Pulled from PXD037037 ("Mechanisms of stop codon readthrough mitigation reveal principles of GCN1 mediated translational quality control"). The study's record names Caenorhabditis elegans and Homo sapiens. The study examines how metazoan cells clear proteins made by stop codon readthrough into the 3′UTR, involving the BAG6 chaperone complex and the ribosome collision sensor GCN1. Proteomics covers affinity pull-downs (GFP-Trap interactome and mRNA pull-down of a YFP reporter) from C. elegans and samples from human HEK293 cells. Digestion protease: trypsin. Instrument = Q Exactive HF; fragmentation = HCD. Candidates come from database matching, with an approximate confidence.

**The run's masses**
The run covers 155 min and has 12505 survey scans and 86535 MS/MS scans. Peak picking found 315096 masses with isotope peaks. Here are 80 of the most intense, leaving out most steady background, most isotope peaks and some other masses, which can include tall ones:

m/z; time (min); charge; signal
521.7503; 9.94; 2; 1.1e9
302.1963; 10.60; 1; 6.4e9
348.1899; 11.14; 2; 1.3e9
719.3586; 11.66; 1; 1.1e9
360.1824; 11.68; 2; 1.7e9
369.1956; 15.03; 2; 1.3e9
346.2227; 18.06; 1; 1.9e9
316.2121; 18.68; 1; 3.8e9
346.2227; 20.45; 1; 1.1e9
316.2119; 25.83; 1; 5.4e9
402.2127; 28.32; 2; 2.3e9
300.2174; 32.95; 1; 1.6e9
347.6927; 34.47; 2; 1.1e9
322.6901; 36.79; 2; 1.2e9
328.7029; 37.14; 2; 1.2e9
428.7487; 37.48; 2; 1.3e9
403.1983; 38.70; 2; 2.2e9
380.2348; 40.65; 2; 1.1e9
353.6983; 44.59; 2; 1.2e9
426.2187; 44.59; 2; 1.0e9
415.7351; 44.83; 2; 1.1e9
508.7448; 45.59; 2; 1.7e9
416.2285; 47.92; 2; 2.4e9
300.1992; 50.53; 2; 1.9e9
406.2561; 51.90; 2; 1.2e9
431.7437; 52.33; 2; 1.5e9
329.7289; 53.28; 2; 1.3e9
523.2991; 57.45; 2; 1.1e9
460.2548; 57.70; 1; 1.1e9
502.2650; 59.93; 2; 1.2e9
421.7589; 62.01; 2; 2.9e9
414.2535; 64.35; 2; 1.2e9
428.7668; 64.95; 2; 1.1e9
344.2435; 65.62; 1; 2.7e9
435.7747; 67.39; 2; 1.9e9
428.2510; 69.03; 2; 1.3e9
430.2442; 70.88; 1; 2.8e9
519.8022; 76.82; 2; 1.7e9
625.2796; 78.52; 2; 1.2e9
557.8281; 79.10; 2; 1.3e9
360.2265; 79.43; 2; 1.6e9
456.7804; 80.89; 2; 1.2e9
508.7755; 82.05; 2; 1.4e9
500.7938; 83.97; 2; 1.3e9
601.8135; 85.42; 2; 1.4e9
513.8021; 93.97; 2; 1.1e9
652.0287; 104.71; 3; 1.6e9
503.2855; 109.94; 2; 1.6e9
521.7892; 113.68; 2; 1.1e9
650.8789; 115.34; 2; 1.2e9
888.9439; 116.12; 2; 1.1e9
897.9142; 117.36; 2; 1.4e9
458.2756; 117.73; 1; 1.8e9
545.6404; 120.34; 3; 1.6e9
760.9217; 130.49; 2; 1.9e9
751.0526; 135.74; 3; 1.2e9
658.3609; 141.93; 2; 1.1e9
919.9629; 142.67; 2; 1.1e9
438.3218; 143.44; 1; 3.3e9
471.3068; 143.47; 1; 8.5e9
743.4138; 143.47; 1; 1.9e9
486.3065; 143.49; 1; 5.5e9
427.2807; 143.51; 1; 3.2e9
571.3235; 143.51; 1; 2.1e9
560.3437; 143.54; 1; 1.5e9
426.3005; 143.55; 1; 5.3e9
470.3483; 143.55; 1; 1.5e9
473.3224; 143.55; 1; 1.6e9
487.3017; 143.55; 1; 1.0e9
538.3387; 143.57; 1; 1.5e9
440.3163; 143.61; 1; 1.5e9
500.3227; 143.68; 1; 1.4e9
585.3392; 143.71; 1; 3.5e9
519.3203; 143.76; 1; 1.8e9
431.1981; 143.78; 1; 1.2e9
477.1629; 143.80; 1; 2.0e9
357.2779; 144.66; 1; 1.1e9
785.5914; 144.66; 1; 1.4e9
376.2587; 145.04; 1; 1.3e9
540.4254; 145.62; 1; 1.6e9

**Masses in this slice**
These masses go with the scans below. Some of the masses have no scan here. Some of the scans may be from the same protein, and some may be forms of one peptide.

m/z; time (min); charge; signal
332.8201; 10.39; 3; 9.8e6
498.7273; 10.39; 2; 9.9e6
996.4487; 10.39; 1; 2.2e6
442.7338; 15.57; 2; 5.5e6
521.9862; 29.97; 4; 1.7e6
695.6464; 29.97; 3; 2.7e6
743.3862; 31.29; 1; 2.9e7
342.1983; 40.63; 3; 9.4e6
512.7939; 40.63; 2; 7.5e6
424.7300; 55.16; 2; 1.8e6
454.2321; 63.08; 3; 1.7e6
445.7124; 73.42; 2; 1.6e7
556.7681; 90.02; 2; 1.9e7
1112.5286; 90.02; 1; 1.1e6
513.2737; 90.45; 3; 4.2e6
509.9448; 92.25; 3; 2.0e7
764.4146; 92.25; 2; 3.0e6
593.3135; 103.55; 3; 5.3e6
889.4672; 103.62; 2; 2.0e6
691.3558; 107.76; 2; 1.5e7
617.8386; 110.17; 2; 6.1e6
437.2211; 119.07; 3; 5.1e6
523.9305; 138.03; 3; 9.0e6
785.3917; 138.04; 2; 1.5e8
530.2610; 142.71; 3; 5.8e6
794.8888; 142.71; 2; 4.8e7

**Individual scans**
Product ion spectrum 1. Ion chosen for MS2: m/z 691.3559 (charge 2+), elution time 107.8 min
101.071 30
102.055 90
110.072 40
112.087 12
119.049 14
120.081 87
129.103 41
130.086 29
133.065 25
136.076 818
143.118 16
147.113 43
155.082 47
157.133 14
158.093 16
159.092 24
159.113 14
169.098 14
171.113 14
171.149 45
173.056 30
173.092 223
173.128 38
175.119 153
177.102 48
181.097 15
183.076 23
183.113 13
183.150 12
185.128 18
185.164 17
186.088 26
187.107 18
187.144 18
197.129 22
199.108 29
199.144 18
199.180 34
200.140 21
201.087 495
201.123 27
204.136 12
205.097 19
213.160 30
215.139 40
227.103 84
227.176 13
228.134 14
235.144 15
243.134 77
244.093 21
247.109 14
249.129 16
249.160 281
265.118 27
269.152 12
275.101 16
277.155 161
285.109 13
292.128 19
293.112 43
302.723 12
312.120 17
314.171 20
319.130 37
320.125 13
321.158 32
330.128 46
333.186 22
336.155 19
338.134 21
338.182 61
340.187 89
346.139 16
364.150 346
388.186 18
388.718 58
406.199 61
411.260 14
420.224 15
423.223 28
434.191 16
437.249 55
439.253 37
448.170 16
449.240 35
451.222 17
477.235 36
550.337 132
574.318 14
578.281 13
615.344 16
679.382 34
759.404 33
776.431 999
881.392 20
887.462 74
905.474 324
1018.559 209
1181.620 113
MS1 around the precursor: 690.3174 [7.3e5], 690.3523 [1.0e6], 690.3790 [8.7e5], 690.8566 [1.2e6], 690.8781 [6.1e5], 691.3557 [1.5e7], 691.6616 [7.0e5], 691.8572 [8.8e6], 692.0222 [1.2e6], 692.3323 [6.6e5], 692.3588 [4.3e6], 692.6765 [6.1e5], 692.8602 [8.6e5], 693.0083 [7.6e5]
Interpreted peaks: 175.119: y1 +R, 338.182: y2 +Y, 437.249: y3 +V, 550.337: y4 +I, 679.382: y5 +E, 776.431: y6 +P, 388.718: y6++, 905.474: y7 +E, 1018.559: y8 +L, 1181.620: y9 +Y, 201.087: b2 +AE, 364.150: b3 +Y, 477.235: b4 +L, 158.093: y1-NH3, 321.158: y2-NH3, 420.224: y3-NH3, 759.404: y6-NH3, 887.462: y7-H2O, 183.076: b2-H2O, 346.139: b3-H2O, 173.092: a2, 336.155: a3, 449.240: a4, 185.164: IV-CO internal, 199.108: EP-CO internal, 213.160: IV internal, 215.139: LE-CO internal, 227.103: EP internal, 243.134: LE internal, 249.160: YL-CO internal, 265.118: EY-CO internal, 275.101: EY-H2O internal, 277.155: YL internal, 293.112: EY internal, 340.187: LEP internal, 388.186: EYL-H2O internal, 406.199: EYL internal, 439.253: PEIV internal, 102.055: imm. E, 112.087: imm. R-NH3, 136.076: imm. Y
Sequence: AEYLEPEIVYR - 0.99

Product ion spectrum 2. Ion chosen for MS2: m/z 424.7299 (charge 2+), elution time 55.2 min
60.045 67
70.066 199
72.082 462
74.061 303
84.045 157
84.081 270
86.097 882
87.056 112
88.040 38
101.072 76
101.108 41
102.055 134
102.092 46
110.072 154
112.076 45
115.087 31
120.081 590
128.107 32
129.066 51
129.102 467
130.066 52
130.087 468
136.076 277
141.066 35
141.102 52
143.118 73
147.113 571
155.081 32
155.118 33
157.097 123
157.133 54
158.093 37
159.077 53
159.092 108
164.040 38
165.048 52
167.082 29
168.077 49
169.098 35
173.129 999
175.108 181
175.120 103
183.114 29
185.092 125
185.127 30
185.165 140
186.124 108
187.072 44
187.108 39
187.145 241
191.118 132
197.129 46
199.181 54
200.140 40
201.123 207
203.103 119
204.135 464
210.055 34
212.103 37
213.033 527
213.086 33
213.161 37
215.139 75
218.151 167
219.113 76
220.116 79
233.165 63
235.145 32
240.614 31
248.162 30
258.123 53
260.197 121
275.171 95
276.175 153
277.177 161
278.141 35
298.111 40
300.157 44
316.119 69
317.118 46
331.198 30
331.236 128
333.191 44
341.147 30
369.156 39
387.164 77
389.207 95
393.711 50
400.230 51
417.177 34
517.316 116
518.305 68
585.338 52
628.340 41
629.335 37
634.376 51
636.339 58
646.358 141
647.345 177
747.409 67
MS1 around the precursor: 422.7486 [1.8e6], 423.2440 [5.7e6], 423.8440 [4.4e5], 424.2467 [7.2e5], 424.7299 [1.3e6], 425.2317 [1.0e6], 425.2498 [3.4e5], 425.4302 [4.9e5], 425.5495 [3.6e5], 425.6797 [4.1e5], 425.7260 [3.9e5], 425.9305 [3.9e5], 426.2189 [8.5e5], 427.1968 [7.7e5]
Interpreted peaks: 147.113: y1 +K, 260.197: y2 +I, 331.236: y3 +A, 517.316: y4 +W, 646.358: y5 +E, 747.409: y6 +T, 203.103: b2 +TT, 129.102: y1-H2O, 130.087: y1-NH3, 628.340: y5-H2O, 629.335: y5-NH3, 185.092: b2-H2O, 74.061: a1, 175.108: a2, 417.177: TEW internal, 84.045: imm. E-H2O, 84.081: imm. K-NH3, 86.097: imm. L/I, 101.108: imm. K, 102.055: imm. E, 159.092: imm. W
Sequence: TTEWAIK - 0.99

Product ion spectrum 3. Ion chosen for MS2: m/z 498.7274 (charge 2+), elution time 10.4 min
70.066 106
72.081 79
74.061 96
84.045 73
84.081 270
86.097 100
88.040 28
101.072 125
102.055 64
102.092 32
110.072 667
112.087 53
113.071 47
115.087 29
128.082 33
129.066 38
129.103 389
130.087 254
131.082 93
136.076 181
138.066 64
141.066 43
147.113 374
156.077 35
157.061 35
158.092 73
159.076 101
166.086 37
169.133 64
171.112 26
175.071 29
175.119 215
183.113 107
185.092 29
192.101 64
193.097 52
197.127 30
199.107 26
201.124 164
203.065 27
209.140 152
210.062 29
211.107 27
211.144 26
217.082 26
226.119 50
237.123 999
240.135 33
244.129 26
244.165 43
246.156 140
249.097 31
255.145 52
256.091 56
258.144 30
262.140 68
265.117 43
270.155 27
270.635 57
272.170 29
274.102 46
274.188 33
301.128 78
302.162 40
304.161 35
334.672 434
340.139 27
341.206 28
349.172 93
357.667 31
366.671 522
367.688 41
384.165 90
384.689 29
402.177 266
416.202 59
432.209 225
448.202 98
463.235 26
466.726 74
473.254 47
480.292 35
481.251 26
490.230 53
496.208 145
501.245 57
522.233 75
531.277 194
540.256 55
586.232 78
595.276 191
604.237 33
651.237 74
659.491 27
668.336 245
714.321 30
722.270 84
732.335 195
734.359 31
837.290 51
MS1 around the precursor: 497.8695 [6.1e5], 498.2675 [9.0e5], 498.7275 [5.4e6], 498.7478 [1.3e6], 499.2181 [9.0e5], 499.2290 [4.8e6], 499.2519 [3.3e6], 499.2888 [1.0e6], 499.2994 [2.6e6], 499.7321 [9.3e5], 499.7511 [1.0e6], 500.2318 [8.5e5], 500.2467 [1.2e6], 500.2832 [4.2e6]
Interpreted peaks: 147.113: y1 +K, 262.140: y2 +D, 349.172: y3 +S, 496.208: y4 +M[Oxidation], 595.276: y5 +V, 732.335: y6 +H, 366.671: y6++, 448.202: y7++ +Y, 265.117: b2 +TY, 402.177: b3 +H, 501.245: b4 +V, 129.103: y1-H2O, 130.087: y1-NH3, 244.129: y2-H2O, 432.209: y4-CH4SO, 531.277: y5-CH4SO, 668.336: y6-CH4SO, 714.321: y6-H2O, 334.672: y6-CH4SO++, 357.667: y6-H2O++, 416.202: y7-CH4SO++, 384.165: b3-H2O, 74.061: a1, 237.123: a2, 473.254: a4, 466.726: p-CH4SO++, 175.071: SD-CO internal, 203.065: SD internal, 301.128: YH internal, 72.081: imm. V, 84.081: imm. K-NH3, 88.040: imm. D, 110.072: imm. H, 136.076: imm. Y
Sequence: TYHVM[Oxidation]SDK - 0.99

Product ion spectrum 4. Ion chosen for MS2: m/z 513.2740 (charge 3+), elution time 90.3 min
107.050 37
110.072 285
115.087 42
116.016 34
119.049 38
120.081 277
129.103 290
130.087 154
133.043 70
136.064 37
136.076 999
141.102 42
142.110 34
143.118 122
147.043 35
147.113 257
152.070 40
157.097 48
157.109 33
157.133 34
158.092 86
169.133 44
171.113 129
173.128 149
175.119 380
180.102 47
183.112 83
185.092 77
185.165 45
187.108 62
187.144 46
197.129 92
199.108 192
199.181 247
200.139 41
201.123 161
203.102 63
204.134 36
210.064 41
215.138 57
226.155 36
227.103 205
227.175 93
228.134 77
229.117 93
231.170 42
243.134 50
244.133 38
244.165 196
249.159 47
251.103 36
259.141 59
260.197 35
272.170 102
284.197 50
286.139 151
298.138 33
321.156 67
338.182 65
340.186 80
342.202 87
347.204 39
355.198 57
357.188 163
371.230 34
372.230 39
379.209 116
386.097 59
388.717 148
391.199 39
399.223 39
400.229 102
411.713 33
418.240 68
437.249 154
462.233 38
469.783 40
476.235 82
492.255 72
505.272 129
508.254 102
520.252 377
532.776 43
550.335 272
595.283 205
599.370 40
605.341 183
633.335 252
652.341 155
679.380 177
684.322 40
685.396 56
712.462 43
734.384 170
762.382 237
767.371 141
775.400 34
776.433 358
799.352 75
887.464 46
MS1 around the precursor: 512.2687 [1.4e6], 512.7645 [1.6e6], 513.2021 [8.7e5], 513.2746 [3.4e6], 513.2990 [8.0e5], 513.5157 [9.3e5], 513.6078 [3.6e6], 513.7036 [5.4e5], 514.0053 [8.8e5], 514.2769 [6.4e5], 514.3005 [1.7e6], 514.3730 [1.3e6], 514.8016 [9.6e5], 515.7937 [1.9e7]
Against scan 1, this peptide measures about 156.10 Da heavier. The peaks in common include that scan's y1, y2, y3, y4, y5, y6 and y6++. Shifted by that mass: that scan's b2 to 357.188 (b3 here), b3 to 520.252 (b4 here), b4 to 633.335 (b5 here).
Interpreted peaks: 175.119: y1 +R, 338.182: y2 +Y, 437.249: y3 +V, 550.335: y4 +I, 679.380: y5 +E, 340.186: y5++, 776.433: y6 +P, 388.717: y6++, 357.188: b3 +RAE, 520.252: b4 +Y, 633.335: b5 +L, 762.382: b6 +E, 157.109: y1-H2O, 158.092: y1-NH3, 321.156: y2-NH3, 887.464: y7-H2O, 492.255: a4, 605.341: a5, 734.384: a6, 342.202: EIV internal, 136.076: imm. Y
Sequence: RAEYLEPEIVYR - 0.99

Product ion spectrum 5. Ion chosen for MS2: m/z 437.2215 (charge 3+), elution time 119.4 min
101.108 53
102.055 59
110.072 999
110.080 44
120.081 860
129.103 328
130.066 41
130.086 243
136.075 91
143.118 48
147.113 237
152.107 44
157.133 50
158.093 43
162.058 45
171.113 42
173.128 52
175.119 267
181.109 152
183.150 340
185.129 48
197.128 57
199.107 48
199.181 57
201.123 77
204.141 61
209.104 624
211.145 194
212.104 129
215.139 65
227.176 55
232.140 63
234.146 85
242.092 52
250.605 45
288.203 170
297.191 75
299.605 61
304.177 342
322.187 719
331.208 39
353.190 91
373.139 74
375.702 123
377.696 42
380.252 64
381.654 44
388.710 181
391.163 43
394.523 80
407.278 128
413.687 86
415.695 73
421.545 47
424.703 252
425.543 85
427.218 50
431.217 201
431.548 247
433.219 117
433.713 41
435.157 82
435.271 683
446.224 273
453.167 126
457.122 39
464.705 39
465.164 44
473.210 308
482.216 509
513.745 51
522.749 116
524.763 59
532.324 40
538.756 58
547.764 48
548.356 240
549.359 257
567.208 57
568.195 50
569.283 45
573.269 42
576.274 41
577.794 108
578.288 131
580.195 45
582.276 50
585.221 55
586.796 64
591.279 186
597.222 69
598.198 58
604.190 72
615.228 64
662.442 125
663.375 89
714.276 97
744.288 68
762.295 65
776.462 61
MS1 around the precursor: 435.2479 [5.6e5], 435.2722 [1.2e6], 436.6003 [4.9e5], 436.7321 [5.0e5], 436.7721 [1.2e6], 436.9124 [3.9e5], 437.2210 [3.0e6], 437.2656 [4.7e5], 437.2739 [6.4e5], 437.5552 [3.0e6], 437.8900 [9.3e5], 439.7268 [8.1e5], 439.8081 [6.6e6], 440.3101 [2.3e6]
Interpreted peaks: 147.113: y1 +K, 375.702: y6++, 591.279: y10++, 394.523: y10+++, 424.703: b7++, 482.216: b8++ +D, 582.276: b10++ +SL, 129.103: y1-H2O, 130.086: y1-NH3, 415.695: b7-H2O++, 473.210: b8-H2O++, 573.269: b10-H2O++, 101.108: a1, 431.217: p-H2O+++, 431.548: p-NH3+++, 102.055: imm. E
Sequence: KTSNEKC[Carbamidomethyl]DSLK - 0.35 or ITDNFRNTNSK - 0.05

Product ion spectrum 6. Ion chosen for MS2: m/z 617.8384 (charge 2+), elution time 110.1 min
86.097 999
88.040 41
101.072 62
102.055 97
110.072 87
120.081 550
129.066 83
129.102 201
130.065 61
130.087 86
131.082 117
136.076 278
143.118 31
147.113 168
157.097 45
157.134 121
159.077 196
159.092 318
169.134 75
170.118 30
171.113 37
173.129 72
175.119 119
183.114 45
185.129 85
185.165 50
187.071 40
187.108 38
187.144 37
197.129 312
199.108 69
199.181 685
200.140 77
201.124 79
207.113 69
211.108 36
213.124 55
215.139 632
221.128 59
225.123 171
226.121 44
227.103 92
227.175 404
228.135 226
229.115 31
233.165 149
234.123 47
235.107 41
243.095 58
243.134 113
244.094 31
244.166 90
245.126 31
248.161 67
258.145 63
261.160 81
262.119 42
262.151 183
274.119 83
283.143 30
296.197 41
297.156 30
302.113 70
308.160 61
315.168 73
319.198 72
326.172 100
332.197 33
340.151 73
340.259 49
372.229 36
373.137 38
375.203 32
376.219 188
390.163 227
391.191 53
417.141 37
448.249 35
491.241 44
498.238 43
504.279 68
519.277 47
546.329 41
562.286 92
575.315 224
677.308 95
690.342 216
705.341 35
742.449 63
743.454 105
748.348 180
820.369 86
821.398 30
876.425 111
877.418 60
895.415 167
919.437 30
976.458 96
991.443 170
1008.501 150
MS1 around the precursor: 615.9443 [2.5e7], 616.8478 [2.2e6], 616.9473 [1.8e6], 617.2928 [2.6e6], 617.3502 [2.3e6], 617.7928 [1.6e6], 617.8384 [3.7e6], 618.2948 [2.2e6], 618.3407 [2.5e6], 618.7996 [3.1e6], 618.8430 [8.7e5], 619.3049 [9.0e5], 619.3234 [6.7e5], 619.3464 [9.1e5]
Interpreted peaks: 147.113: y1 +K, 248.161: y2 +T, 319.198: y3 +A, 376.219: y4 +G, 491.241: y5 +D, 562.286: y6 +A, 677.308: y7 +D, 748.348: y8 +A, 895.415: y9 +F, 1008.501: y10 +L, 227.175: b2 +LI, 340.259: b3 +L, 129.102: y1-H2O, 130.087: y1-NH3, 199.181: a2, 244.094: ADG internal, 332.197: LFA internal, 373.137: ADAD internal, 86.097: imm. L/I, 88.040: imm. D, 120.081: imm. F
Sequence: LILFADADGATK - 0.99

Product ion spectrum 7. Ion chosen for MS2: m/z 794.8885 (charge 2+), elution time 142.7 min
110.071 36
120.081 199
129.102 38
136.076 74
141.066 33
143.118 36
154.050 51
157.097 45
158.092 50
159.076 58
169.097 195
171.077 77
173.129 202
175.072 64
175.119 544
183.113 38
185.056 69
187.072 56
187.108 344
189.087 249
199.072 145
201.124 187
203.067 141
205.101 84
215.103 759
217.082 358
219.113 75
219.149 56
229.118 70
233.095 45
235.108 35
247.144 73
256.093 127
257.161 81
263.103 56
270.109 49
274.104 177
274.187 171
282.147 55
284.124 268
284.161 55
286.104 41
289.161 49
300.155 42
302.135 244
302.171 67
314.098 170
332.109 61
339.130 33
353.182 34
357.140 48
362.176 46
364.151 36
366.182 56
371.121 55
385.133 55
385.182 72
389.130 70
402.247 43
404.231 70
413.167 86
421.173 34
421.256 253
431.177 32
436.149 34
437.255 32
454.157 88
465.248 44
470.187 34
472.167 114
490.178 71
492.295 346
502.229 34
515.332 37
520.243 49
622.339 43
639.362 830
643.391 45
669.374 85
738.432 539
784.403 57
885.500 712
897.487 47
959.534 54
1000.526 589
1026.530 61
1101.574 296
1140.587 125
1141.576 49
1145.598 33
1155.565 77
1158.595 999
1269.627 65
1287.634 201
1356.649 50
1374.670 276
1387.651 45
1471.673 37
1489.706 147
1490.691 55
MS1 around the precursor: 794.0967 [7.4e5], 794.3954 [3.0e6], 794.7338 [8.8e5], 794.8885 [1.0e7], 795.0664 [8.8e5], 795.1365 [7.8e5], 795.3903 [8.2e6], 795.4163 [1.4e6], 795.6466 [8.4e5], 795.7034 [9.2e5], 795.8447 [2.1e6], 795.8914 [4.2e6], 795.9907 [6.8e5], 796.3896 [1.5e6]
Interpreted peaks: 175.119: y1 +R, 274.187: y2 +V, 421.256: y3 +F, 492.295: y4 +A, 639.362: y5 +F, 738.432: y6 +V, 885.500: y7 +F, 1000.526: y8 +D, 1101.574: y9 +T, 1158.595: y10 +G, 1287.634: y11 +E, 1374.670: y12 +S, 1489.706: y13 +D, 215.103: b2 +VD, 302.135: b3 +S, 431.177: b4 +E, 158.092: y1-NH3, 257.161: y2-NH3, 404.231: y3-NH3, 622.339: y5-NH3, 1140.587: y10-H2O, 1141.576: y10-NH3, 1269.627: y11-H2O, 1356.649: y12-H2O, 284.124: b3-H2O, 413.167: b4-H2O, 470.187: b5-H2O, 187.108: a2, 141.066: GT-H2O internal, 159.076: GT internal, 175.072: DS-CO internal, 185.056: DS-H2O internal, 187.072: EG internal, 189.087: SE-CO internal, 199.072: SE-H2O internal, 203.067: DS internal, 217.082: SE internal, 219.113: FA internal, 219.149: FV-CO internal, 235.108: DF-CO internal, 247.144: FV internal, 256.093: SEG-H2O internal, 263.103: DF internal, 274.104: SEG internal, 314.098: DSE-H2O internal, 332.109: DSE internal, 364.151: TDF internal, 366.182: FAF internal, 389.130: DSEG internal, 421.173: GTDF internal, 465.248: FVFA internal, 120.081: imm. F
Sequence: VDSEGTDFVFAFVR - 0.99

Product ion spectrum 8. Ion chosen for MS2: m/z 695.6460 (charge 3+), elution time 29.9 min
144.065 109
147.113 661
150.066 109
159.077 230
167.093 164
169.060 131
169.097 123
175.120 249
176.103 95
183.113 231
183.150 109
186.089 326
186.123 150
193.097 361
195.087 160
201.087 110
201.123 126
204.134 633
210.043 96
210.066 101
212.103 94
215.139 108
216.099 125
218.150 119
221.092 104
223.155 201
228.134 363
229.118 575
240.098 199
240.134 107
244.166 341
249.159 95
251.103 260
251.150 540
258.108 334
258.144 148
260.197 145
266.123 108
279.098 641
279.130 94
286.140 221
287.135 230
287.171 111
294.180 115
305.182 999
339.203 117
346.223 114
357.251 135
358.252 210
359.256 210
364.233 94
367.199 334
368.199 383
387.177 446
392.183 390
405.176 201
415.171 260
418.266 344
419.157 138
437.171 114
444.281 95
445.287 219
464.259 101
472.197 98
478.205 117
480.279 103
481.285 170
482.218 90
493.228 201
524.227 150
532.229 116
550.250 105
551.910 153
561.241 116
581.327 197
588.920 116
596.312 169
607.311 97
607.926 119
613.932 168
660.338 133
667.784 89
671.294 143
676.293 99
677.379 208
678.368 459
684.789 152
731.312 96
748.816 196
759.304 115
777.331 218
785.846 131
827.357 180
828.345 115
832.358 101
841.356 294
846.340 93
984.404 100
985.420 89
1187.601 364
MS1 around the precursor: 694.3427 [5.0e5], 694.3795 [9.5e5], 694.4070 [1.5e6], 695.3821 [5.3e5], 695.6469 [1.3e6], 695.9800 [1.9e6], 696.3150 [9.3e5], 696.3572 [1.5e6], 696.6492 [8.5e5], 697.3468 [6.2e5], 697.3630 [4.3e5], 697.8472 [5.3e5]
Interpreted peaks: 221.092: b2 +GY, 415.171: b4 +GH, 472.197: b5 +G, 759.304: b8 +GTE, 846.340: b9 +S, 684.789: b13++, 748.816: b14++ +Q, 777.331: b15++ +G, 841.356: b16++ +Q, 228.134: y2-H2O, 229.118: y2-NH3, 286.140: y3-NH3, 827.357: y16-NH3++, 832.358: b16-H2O++, 193.097: a2, 387.177: a4, 731.312: a8
Sequence: GYGHGGTESHTFHQGQTGQV - 0.99

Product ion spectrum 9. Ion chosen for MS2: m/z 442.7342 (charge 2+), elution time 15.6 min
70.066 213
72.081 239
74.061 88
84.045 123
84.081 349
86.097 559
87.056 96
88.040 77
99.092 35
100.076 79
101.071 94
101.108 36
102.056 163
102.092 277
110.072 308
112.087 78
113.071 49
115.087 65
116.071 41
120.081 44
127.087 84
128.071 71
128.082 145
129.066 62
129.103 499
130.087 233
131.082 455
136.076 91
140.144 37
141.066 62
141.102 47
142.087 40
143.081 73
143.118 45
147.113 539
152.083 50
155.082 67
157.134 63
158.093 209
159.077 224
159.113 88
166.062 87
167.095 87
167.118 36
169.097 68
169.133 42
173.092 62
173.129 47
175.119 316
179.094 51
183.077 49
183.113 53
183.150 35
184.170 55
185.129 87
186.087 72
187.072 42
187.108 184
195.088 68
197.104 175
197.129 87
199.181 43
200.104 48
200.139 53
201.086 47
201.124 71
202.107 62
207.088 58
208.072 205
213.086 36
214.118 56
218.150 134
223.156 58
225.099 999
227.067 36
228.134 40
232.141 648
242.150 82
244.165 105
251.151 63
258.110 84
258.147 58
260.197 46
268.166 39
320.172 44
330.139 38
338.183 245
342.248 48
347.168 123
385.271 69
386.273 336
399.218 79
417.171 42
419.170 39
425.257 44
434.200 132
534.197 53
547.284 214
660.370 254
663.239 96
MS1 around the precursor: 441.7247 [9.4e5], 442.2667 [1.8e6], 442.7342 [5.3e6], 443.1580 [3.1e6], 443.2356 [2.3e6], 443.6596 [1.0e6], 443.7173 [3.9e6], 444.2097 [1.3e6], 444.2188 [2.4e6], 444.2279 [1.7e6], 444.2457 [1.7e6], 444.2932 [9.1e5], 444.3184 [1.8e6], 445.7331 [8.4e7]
Interpreted peaks: 175.119: y1 +R, 232.141: y2 +G, 347.168: y3 +N[Deamidated], 434.200: y4 +S, 547.284: y5 +I, 660.370: y6 +L, 399.218: y7++ +H, 225.099: b2 +SH, 338.183: b3 +L, 158.093: y1-NH3, 330.139: y3-NH3, 417.171: y4-NH3, 207.088: b2-H2O, 320.172: b3-H2O, 197.104: a2, 86.097: imm. L/I, 110.072: imm. H, 112.087: imm. R-NH3
Sequence: SHLISN[Deamidated]GR - 0.99

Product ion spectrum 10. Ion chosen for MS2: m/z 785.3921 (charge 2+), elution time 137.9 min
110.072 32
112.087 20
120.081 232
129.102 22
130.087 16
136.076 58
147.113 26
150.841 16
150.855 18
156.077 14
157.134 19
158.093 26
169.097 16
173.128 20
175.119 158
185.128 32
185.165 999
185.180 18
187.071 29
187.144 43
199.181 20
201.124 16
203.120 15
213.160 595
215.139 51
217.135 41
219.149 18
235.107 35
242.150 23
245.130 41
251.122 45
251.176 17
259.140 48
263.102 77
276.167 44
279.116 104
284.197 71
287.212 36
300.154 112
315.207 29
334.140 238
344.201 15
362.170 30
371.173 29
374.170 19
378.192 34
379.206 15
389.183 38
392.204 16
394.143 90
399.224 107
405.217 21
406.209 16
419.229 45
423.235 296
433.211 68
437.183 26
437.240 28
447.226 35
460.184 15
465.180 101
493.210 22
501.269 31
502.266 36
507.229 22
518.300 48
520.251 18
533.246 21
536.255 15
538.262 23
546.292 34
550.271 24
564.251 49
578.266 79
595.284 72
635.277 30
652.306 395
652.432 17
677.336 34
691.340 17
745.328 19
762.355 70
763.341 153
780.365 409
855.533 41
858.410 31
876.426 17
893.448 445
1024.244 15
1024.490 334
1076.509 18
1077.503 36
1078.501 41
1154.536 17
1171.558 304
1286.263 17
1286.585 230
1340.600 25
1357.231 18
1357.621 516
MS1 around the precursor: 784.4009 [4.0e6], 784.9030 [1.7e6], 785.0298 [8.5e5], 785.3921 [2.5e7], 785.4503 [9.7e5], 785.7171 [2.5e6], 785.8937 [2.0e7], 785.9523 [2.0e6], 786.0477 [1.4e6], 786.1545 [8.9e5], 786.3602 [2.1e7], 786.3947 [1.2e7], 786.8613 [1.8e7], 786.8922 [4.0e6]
Interpreted peaks: 175.119: y1 +R, 276.167: y2 +T, 423.235: y3 +F, 538.262: y4 +D, 595.284: y5 +G, 652.306: y6 +G, 780.365: y7 +Q, 893.448: y8 +I, 447.226: y8++, 1024.490: y9 +M, 1171.558: y10 +F, 1286.585: y11 +D, 1357.621: y12 +A, 213.160: b2 +VI, 284.197: b3 +A, 399.224: b4 +D, 546.292: b5 +F, 677.336: b6 +M, 158.093: y1-NH3, 259.140: y2-NH3, 406.209: y3-NH3, 520.251: y4-H2O, 635.277: y6-NH3, 762.355: y7-H2O, 763.341: y7-NH3, 876.426: y8-NH3, 1154.536: y10-NH3, 1340.600: y12-NH3, 185.165: a2, 518.300: a5, 157.134: IA-CO internal, 185.128: IA internal, 187.071: AD internal, 217.135: MI-CO internal, 235.107: DF-CO internal, 242.150: IQ internal, 245.130: MI internal, 251.122: FM-CO internal, 263.102: DF internal, 279.116: FM internal, 300.154: IAD internal, 334.140: ADF internal, 392.204: FMI internal, 394.143: DFM internal, 465.180: ADFM internal, 507.229: DFMI internal, 112.087: imm. R-NH3, 120.081: imm. F
Sequence: VIADFMIQGGDFTR - 0.99

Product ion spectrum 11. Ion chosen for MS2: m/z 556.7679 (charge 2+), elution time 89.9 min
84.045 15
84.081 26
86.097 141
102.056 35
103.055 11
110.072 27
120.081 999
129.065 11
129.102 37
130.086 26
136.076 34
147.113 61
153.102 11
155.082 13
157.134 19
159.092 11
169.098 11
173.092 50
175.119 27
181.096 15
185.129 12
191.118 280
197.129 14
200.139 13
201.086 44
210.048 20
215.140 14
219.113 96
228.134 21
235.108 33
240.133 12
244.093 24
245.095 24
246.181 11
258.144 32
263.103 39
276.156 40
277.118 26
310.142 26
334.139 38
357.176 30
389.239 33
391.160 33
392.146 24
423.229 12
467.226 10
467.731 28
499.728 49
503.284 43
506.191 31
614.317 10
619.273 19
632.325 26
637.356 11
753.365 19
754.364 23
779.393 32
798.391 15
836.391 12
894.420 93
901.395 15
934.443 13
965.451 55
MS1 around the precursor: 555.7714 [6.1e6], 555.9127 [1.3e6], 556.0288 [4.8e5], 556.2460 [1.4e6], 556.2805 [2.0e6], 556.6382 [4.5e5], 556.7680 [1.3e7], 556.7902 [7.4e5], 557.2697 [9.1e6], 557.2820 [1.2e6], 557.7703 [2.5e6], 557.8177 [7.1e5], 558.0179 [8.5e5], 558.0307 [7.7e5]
Interpreted peaks: 147.113: y1 +K, 276.156: y2 +E, 389.239: y3 +L, 503.284: y4 +N, 632.325: y5 +E, 779.393: y6 +F, 894.420: y7 +D, 965.451: y8 +A, 219.113: b2 +FA, 334.139: b3 +D, 129.102: y1-H2O, 130.086: y1-NH3, 258.144: y2-H2O, 614.317: y5-H2O, 191.118: a2, 200.139: NL-CO internal, 228.134: NL internal, 235.108: DF-CO internal, 244.093: EN internal, 263.103: DF internal, 277.118: FE internal, 357.176: ENL internal, 391.160: FEN internal, 392.146: DFE internal, 506.191: DFEN internal, 84.045: imm. E-H2O, 84.081: imm. K-NH3, 86.097: imm. L/I, 102.056: imm. E, 120.081: imm. F
Sequence: FADFENLEK - 0.99

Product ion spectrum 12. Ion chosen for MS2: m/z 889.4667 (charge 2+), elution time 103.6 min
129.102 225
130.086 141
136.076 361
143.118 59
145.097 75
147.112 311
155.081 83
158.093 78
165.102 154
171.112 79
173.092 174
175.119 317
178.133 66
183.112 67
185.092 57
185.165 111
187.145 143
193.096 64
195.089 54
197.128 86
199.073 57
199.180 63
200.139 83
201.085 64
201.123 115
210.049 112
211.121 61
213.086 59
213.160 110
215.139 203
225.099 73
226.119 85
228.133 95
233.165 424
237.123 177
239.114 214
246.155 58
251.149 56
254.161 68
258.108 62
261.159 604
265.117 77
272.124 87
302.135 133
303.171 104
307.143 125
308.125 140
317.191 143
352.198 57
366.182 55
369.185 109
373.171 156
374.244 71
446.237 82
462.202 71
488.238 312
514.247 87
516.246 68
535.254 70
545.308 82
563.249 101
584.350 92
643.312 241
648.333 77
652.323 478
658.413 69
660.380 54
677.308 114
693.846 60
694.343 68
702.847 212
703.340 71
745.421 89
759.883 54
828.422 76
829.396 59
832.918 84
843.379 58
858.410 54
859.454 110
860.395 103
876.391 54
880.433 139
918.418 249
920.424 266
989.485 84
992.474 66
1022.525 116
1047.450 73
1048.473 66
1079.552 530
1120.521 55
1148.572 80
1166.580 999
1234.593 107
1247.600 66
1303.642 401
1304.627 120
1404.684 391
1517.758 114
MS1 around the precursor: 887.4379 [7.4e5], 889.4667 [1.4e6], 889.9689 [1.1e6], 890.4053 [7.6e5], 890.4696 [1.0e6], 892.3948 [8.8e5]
Interpreted peaks: 175.119: y1 +R, 246.155: y2 +A, 317.191: y3 +A, 446.237: y4 +E, 545.308: y5 +V, 745.421: y7 +SI, 859.454: y8 +N, 1022.525: y9 +Y, 1079.552: y10 +G, 1166.580: y11 +S, 1303.642: y12 +H, 652.323: y12++, 1404.684: y13 +T, 702.847: y13++, 1517.758: y14 +I, 832.918: y15++ +F, 261.159: b2 +LF, 374.244: b3 +I, 158.093: y1-NH3, 1148.572: y11-H2O, 643.312: y12-H2O++, 693.846: y13-H2O++, 694.343: y13-NH3++, 233.165: a2, 173.092: EA-CO internal, 183.112: SI-H2O internal, 185.165: IV-CO internal, 187.145: IT-CO internal, 197.128: IT-H2O internal, 201.085: EA internal, 201.123: SI internal, 213.160: IV internal, 215.139: IT internal, 225.099: HS internal, 239.114: TH internal, 272.124: EAA internal, 308.125: SGY internal, 352.198: ITH internal, 136.076: imm. Y
Sequence: LFITHSGYNSIVEAAR - 0.99

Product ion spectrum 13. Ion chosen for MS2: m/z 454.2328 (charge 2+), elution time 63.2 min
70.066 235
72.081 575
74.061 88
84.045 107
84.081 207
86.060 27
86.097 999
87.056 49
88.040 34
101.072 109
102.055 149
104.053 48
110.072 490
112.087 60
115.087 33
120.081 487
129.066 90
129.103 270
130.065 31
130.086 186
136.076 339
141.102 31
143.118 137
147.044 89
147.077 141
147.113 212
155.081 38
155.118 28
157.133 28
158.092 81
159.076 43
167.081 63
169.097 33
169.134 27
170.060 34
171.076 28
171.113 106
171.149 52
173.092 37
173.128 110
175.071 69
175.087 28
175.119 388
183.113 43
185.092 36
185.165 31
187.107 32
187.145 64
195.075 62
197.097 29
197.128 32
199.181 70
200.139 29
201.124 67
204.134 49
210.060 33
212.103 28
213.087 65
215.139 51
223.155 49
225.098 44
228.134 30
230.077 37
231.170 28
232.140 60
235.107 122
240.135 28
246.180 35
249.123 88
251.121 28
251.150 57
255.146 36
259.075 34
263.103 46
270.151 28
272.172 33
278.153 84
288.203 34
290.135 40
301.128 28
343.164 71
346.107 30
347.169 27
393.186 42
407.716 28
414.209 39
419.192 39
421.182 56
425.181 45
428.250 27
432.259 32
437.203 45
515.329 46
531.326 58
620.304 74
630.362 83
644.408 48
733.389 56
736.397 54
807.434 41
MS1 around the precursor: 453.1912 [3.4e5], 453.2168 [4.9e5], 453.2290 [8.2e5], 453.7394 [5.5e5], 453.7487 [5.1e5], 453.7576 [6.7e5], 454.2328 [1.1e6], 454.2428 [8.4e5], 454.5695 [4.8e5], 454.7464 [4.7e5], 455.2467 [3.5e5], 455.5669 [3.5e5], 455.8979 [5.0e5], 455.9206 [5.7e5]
Interpreted peaks: 147.113: y1 +K, 278.153: y2 +M, 620.304: y5 +DNI, 733.389: y6 +L, 175.071: b2 +SS, 129.103: y1-H2O, 130.086: y1-NH3, 147.077: a2, 84.081: imm. K-NH3, 86.097: imm. L/I, 87.056: imm. N, 88.040: imm. D, 104.053: imm. M
Sequence: SSLDNIMK - 0.45

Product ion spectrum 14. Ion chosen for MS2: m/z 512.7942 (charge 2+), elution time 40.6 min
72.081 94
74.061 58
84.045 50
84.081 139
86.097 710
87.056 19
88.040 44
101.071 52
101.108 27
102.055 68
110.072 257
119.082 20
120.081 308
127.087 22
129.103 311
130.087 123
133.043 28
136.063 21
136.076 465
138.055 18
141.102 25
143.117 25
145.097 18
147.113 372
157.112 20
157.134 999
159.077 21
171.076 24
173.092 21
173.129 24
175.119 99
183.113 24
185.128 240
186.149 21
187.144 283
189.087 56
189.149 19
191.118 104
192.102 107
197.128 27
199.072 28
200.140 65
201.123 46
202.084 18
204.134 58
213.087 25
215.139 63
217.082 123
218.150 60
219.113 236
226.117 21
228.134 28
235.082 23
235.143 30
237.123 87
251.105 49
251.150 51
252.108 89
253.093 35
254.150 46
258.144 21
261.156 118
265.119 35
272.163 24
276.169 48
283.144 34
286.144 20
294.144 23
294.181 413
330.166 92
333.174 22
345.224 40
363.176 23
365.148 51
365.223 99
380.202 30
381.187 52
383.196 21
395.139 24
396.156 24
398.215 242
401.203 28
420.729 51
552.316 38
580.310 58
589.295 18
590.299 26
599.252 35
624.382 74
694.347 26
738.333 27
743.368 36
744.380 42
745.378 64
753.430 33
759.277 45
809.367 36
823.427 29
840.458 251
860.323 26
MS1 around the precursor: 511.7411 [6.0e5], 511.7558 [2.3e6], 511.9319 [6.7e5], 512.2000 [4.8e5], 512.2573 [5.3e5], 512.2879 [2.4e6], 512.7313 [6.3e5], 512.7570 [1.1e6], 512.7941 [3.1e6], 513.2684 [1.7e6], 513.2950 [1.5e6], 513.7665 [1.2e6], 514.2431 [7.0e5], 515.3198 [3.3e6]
Interpreted peaks: 147.113: y1 +K, 261.156: y2 +N, 398.215: y3 +H, 624.382: y5 +II, 753.430: y6 +E, 840.458: y7 +S, 420.729: y7++, 185.128: b2 +AI, 272.163: b3 +S, 401.203: b4 +E, 129.103: y1-H2O, 130.087: y1-NH3, 380.202: y3-H2O, 381.187: y3-NH3, 823.427: y7-NH3, 254.150: b3-H2O, 383.196: b4-H2O, 157.134: a2, 173.129: IS-CO internal, 183.113: IS-H2O internal, 189.087: SE-CO internal, 199.072: SE-H2O internal, 201.123: IS internal, 217.082: SE internal, 251.150: IH internal, 252.108: HN internal, 330.166: ISE internal, 84.045: imm. E-H2O, 84.081: imm. K-NH3, 86.097: imm. L/I, 87.056: imm. N, 101.108: imm. K, 102.055: imm. E, 110.072: imm. H
Sequence: AISEIIHNK - 0.99

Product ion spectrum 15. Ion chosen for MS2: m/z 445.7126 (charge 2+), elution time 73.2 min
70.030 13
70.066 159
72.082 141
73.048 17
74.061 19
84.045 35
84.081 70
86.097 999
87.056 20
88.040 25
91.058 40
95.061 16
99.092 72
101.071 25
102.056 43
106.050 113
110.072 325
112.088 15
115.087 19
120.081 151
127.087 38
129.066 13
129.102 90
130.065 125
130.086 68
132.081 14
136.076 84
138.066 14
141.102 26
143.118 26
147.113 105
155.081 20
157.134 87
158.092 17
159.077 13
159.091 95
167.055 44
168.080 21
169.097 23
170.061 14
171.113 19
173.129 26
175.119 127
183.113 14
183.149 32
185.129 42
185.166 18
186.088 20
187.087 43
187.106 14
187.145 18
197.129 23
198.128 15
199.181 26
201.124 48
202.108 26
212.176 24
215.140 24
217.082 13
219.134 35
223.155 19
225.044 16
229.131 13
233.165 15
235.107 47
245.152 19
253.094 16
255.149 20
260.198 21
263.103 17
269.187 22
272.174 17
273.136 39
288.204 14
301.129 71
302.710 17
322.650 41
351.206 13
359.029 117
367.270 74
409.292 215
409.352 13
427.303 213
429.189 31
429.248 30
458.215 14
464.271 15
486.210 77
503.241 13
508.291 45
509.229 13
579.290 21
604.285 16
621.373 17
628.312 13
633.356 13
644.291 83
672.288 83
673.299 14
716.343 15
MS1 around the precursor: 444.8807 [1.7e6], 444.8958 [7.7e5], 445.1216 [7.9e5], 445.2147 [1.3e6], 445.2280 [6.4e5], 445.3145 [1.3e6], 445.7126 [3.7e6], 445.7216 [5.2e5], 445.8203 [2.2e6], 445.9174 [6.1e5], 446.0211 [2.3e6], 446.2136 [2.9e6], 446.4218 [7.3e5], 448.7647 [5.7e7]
Interpreted peaks: 106.050: y1 +S, 219.134: y2 +L, 301.129: b2 +HY, 429.189: b4 +GA, 486.210: b5 +G, 672.288: b6 +W, 88.040: y1-H2O, 201.124: y2-H2O, 273.136: a2, 458.215: a5, 644.291: a6, 186.088: GAG internal, 86.097: imm. L/I, 110.072: imm. H, 136.076: imm. Y, 159.091: imm. W
Sequence: HYGAGWLS - 0.50

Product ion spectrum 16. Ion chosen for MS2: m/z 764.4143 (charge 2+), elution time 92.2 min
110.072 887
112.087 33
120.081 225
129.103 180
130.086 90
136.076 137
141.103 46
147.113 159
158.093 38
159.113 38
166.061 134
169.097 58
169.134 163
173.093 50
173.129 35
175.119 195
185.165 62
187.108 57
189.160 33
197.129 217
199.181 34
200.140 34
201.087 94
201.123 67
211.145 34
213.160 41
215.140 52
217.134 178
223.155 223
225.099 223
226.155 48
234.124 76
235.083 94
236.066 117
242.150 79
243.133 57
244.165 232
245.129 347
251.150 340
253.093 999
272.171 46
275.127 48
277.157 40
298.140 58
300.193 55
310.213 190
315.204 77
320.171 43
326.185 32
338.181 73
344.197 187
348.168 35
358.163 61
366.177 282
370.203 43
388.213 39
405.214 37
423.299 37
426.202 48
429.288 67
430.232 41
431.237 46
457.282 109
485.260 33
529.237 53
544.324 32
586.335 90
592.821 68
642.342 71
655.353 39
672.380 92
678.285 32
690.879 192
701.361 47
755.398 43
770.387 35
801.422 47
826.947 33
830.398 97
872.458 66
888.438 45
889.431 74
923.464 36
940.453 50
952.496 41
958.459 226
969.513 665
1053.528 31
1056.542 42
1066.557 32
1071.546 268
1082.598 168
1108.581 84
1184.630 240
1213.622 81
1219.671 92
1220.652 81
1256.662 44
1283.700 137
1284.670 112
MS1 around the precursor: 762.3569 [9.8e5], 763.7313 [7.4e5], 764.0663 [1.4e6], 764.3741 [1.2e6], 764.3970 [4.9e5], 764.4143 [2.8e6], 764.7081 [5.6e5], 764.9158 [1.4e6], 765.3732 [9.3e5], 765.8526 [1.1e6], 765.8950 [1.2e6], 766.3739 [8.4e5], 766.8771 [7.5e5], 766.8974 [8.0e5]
Interpreted peaks: 147.113: y1 +K, 244.165: y2 +P, 315.204: y3 +A, 430.232: y4 +D, 586.335: y5 +R, 701.361: y6 +D, 830.398: y7 +E, 958.459: y8 +Q, 1071.546: y9 +L, 1184.630: y10 +L, 592.821: y10++, 1283.700: y11 +V, 690.879: y12++ +P, 245.129: b2 +FP, 344.197: b3 +V, 457.282: b4 +L, 1213.622: b10, 1284.670: b11 +A, 129.103: y1-H2O, 130.086: y1-NH3, 226.155: y2-H2O, 940.453: y8-H2O, 1053.528: y9-H2O, 326.185: b3-H2O, 217.134: a2, 429.288: a4, 1256.662: a11, 755.398: p-H2O++, 310.213: PVL internal, 423.299: PVLL internal, 529.237: QEDR internal, 112.087: imm. R-NH3, 120.081: imm. F
Sequence: FPVLLQEDRDAPK - 0.99

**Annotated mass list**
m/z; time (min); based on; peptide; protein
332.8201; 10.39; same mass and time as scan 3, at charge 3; TYHVM[Oxidation]SDK; C12D12.1
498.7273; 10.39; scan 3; TYHVM[Oxidation]SDK; C12D12.1
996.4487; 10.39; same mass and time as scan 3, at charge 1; TYHVM[Oxidation]SDK; C12D12.1
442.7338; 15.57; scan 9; SHLISN[Deamidated]GR; ugt-46 (or a close relative)
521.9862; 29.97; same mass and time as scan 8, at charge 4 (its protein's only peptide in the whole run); GYGHGGTESHTFHQGQTGQV; exc-9 (rests on one peptide)
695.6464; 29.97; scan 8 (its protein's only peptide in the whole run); GYGHGGTESHTFHQGQTGQV; exc-9 (rests on one peptide)
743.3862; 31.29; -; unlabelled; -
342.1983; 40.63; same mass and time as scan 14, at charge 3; AISEIIHNK; ugt-46
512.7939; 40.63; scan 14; AISEIIHNK; ugt-46
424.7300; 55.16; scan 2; TTEWAIK; ugt-46
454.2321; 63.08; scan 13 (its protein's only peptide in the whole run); SSLDNIMK (only a guess); par-1, if the peptide is right (rests on one peptide)
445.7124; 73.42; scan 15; HYGAGWLS (uncertain); cyn-5, if the peptide is right
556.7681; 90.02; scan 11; FADFENLEK; algn-5
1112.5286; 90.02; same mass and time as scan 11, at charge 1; FADFENLEK; algn-5
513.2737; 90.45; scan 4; RAEYLEPEIVYR; algn-5
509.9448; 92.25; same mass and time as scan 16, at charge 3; FPVLLQEDRDAPK; algn-5
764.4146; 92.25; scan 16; FPVLLQEDRDAPK; algn-5
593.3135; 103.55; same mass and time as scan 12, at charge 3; LFITHSGYNSIVEAAR; ugt-46
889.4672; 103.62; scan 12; LFITHSGYNSIVEAAR; ugt-46
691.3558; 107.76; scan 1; AEYLEPEIVYR; algn-5
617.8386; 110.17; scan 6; LILFADADGATK; algn-5
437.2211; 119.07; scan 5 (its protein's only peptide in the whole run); KTSNEKC[Carbamidomethyl]DSLK (only a guess); T20D4.11-like domain-containing protein (Q9XUQ6), if the peptide is right (rests on one peptide)
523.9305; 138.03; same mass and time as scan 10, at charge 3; VIADFMIQGGDFTR; cyn-5
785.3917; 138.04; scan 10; VIADFMIQGGDFTR; cyn-5
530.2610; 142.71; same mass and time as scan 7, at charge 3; VDSEGTDFVFAFVR; C12D12.1
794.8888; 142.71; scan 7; VDSEGTDFVFAFVR; C12D12.1

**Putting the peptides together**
- Scans 1, 4, 6, 11 and 16: 5 peptides of dolichyl-phosphate beta-glucosyltransferase (algn-5, Q8WSL9). These scans cover residues 44-55, 62-74 and 172-192 of its 339 residues.
- Scans 2, 9, 12 and 14: 4 peptides of Putative UDP-glucuronosyltransferase ugt-46 (ugt-46, Q10941). These scans cover residues 30-37, 368-383, 428-436 and 463-469 of its 531 residues. 1 of the peptides could also come from a close relative.
- Scans 3 and 7: 2 peptides of IgGFc_binding domain-containing protein (C12D12.1, H2KYQ3). These scans cover residues 20-33 and 214-221 of its 825 residues.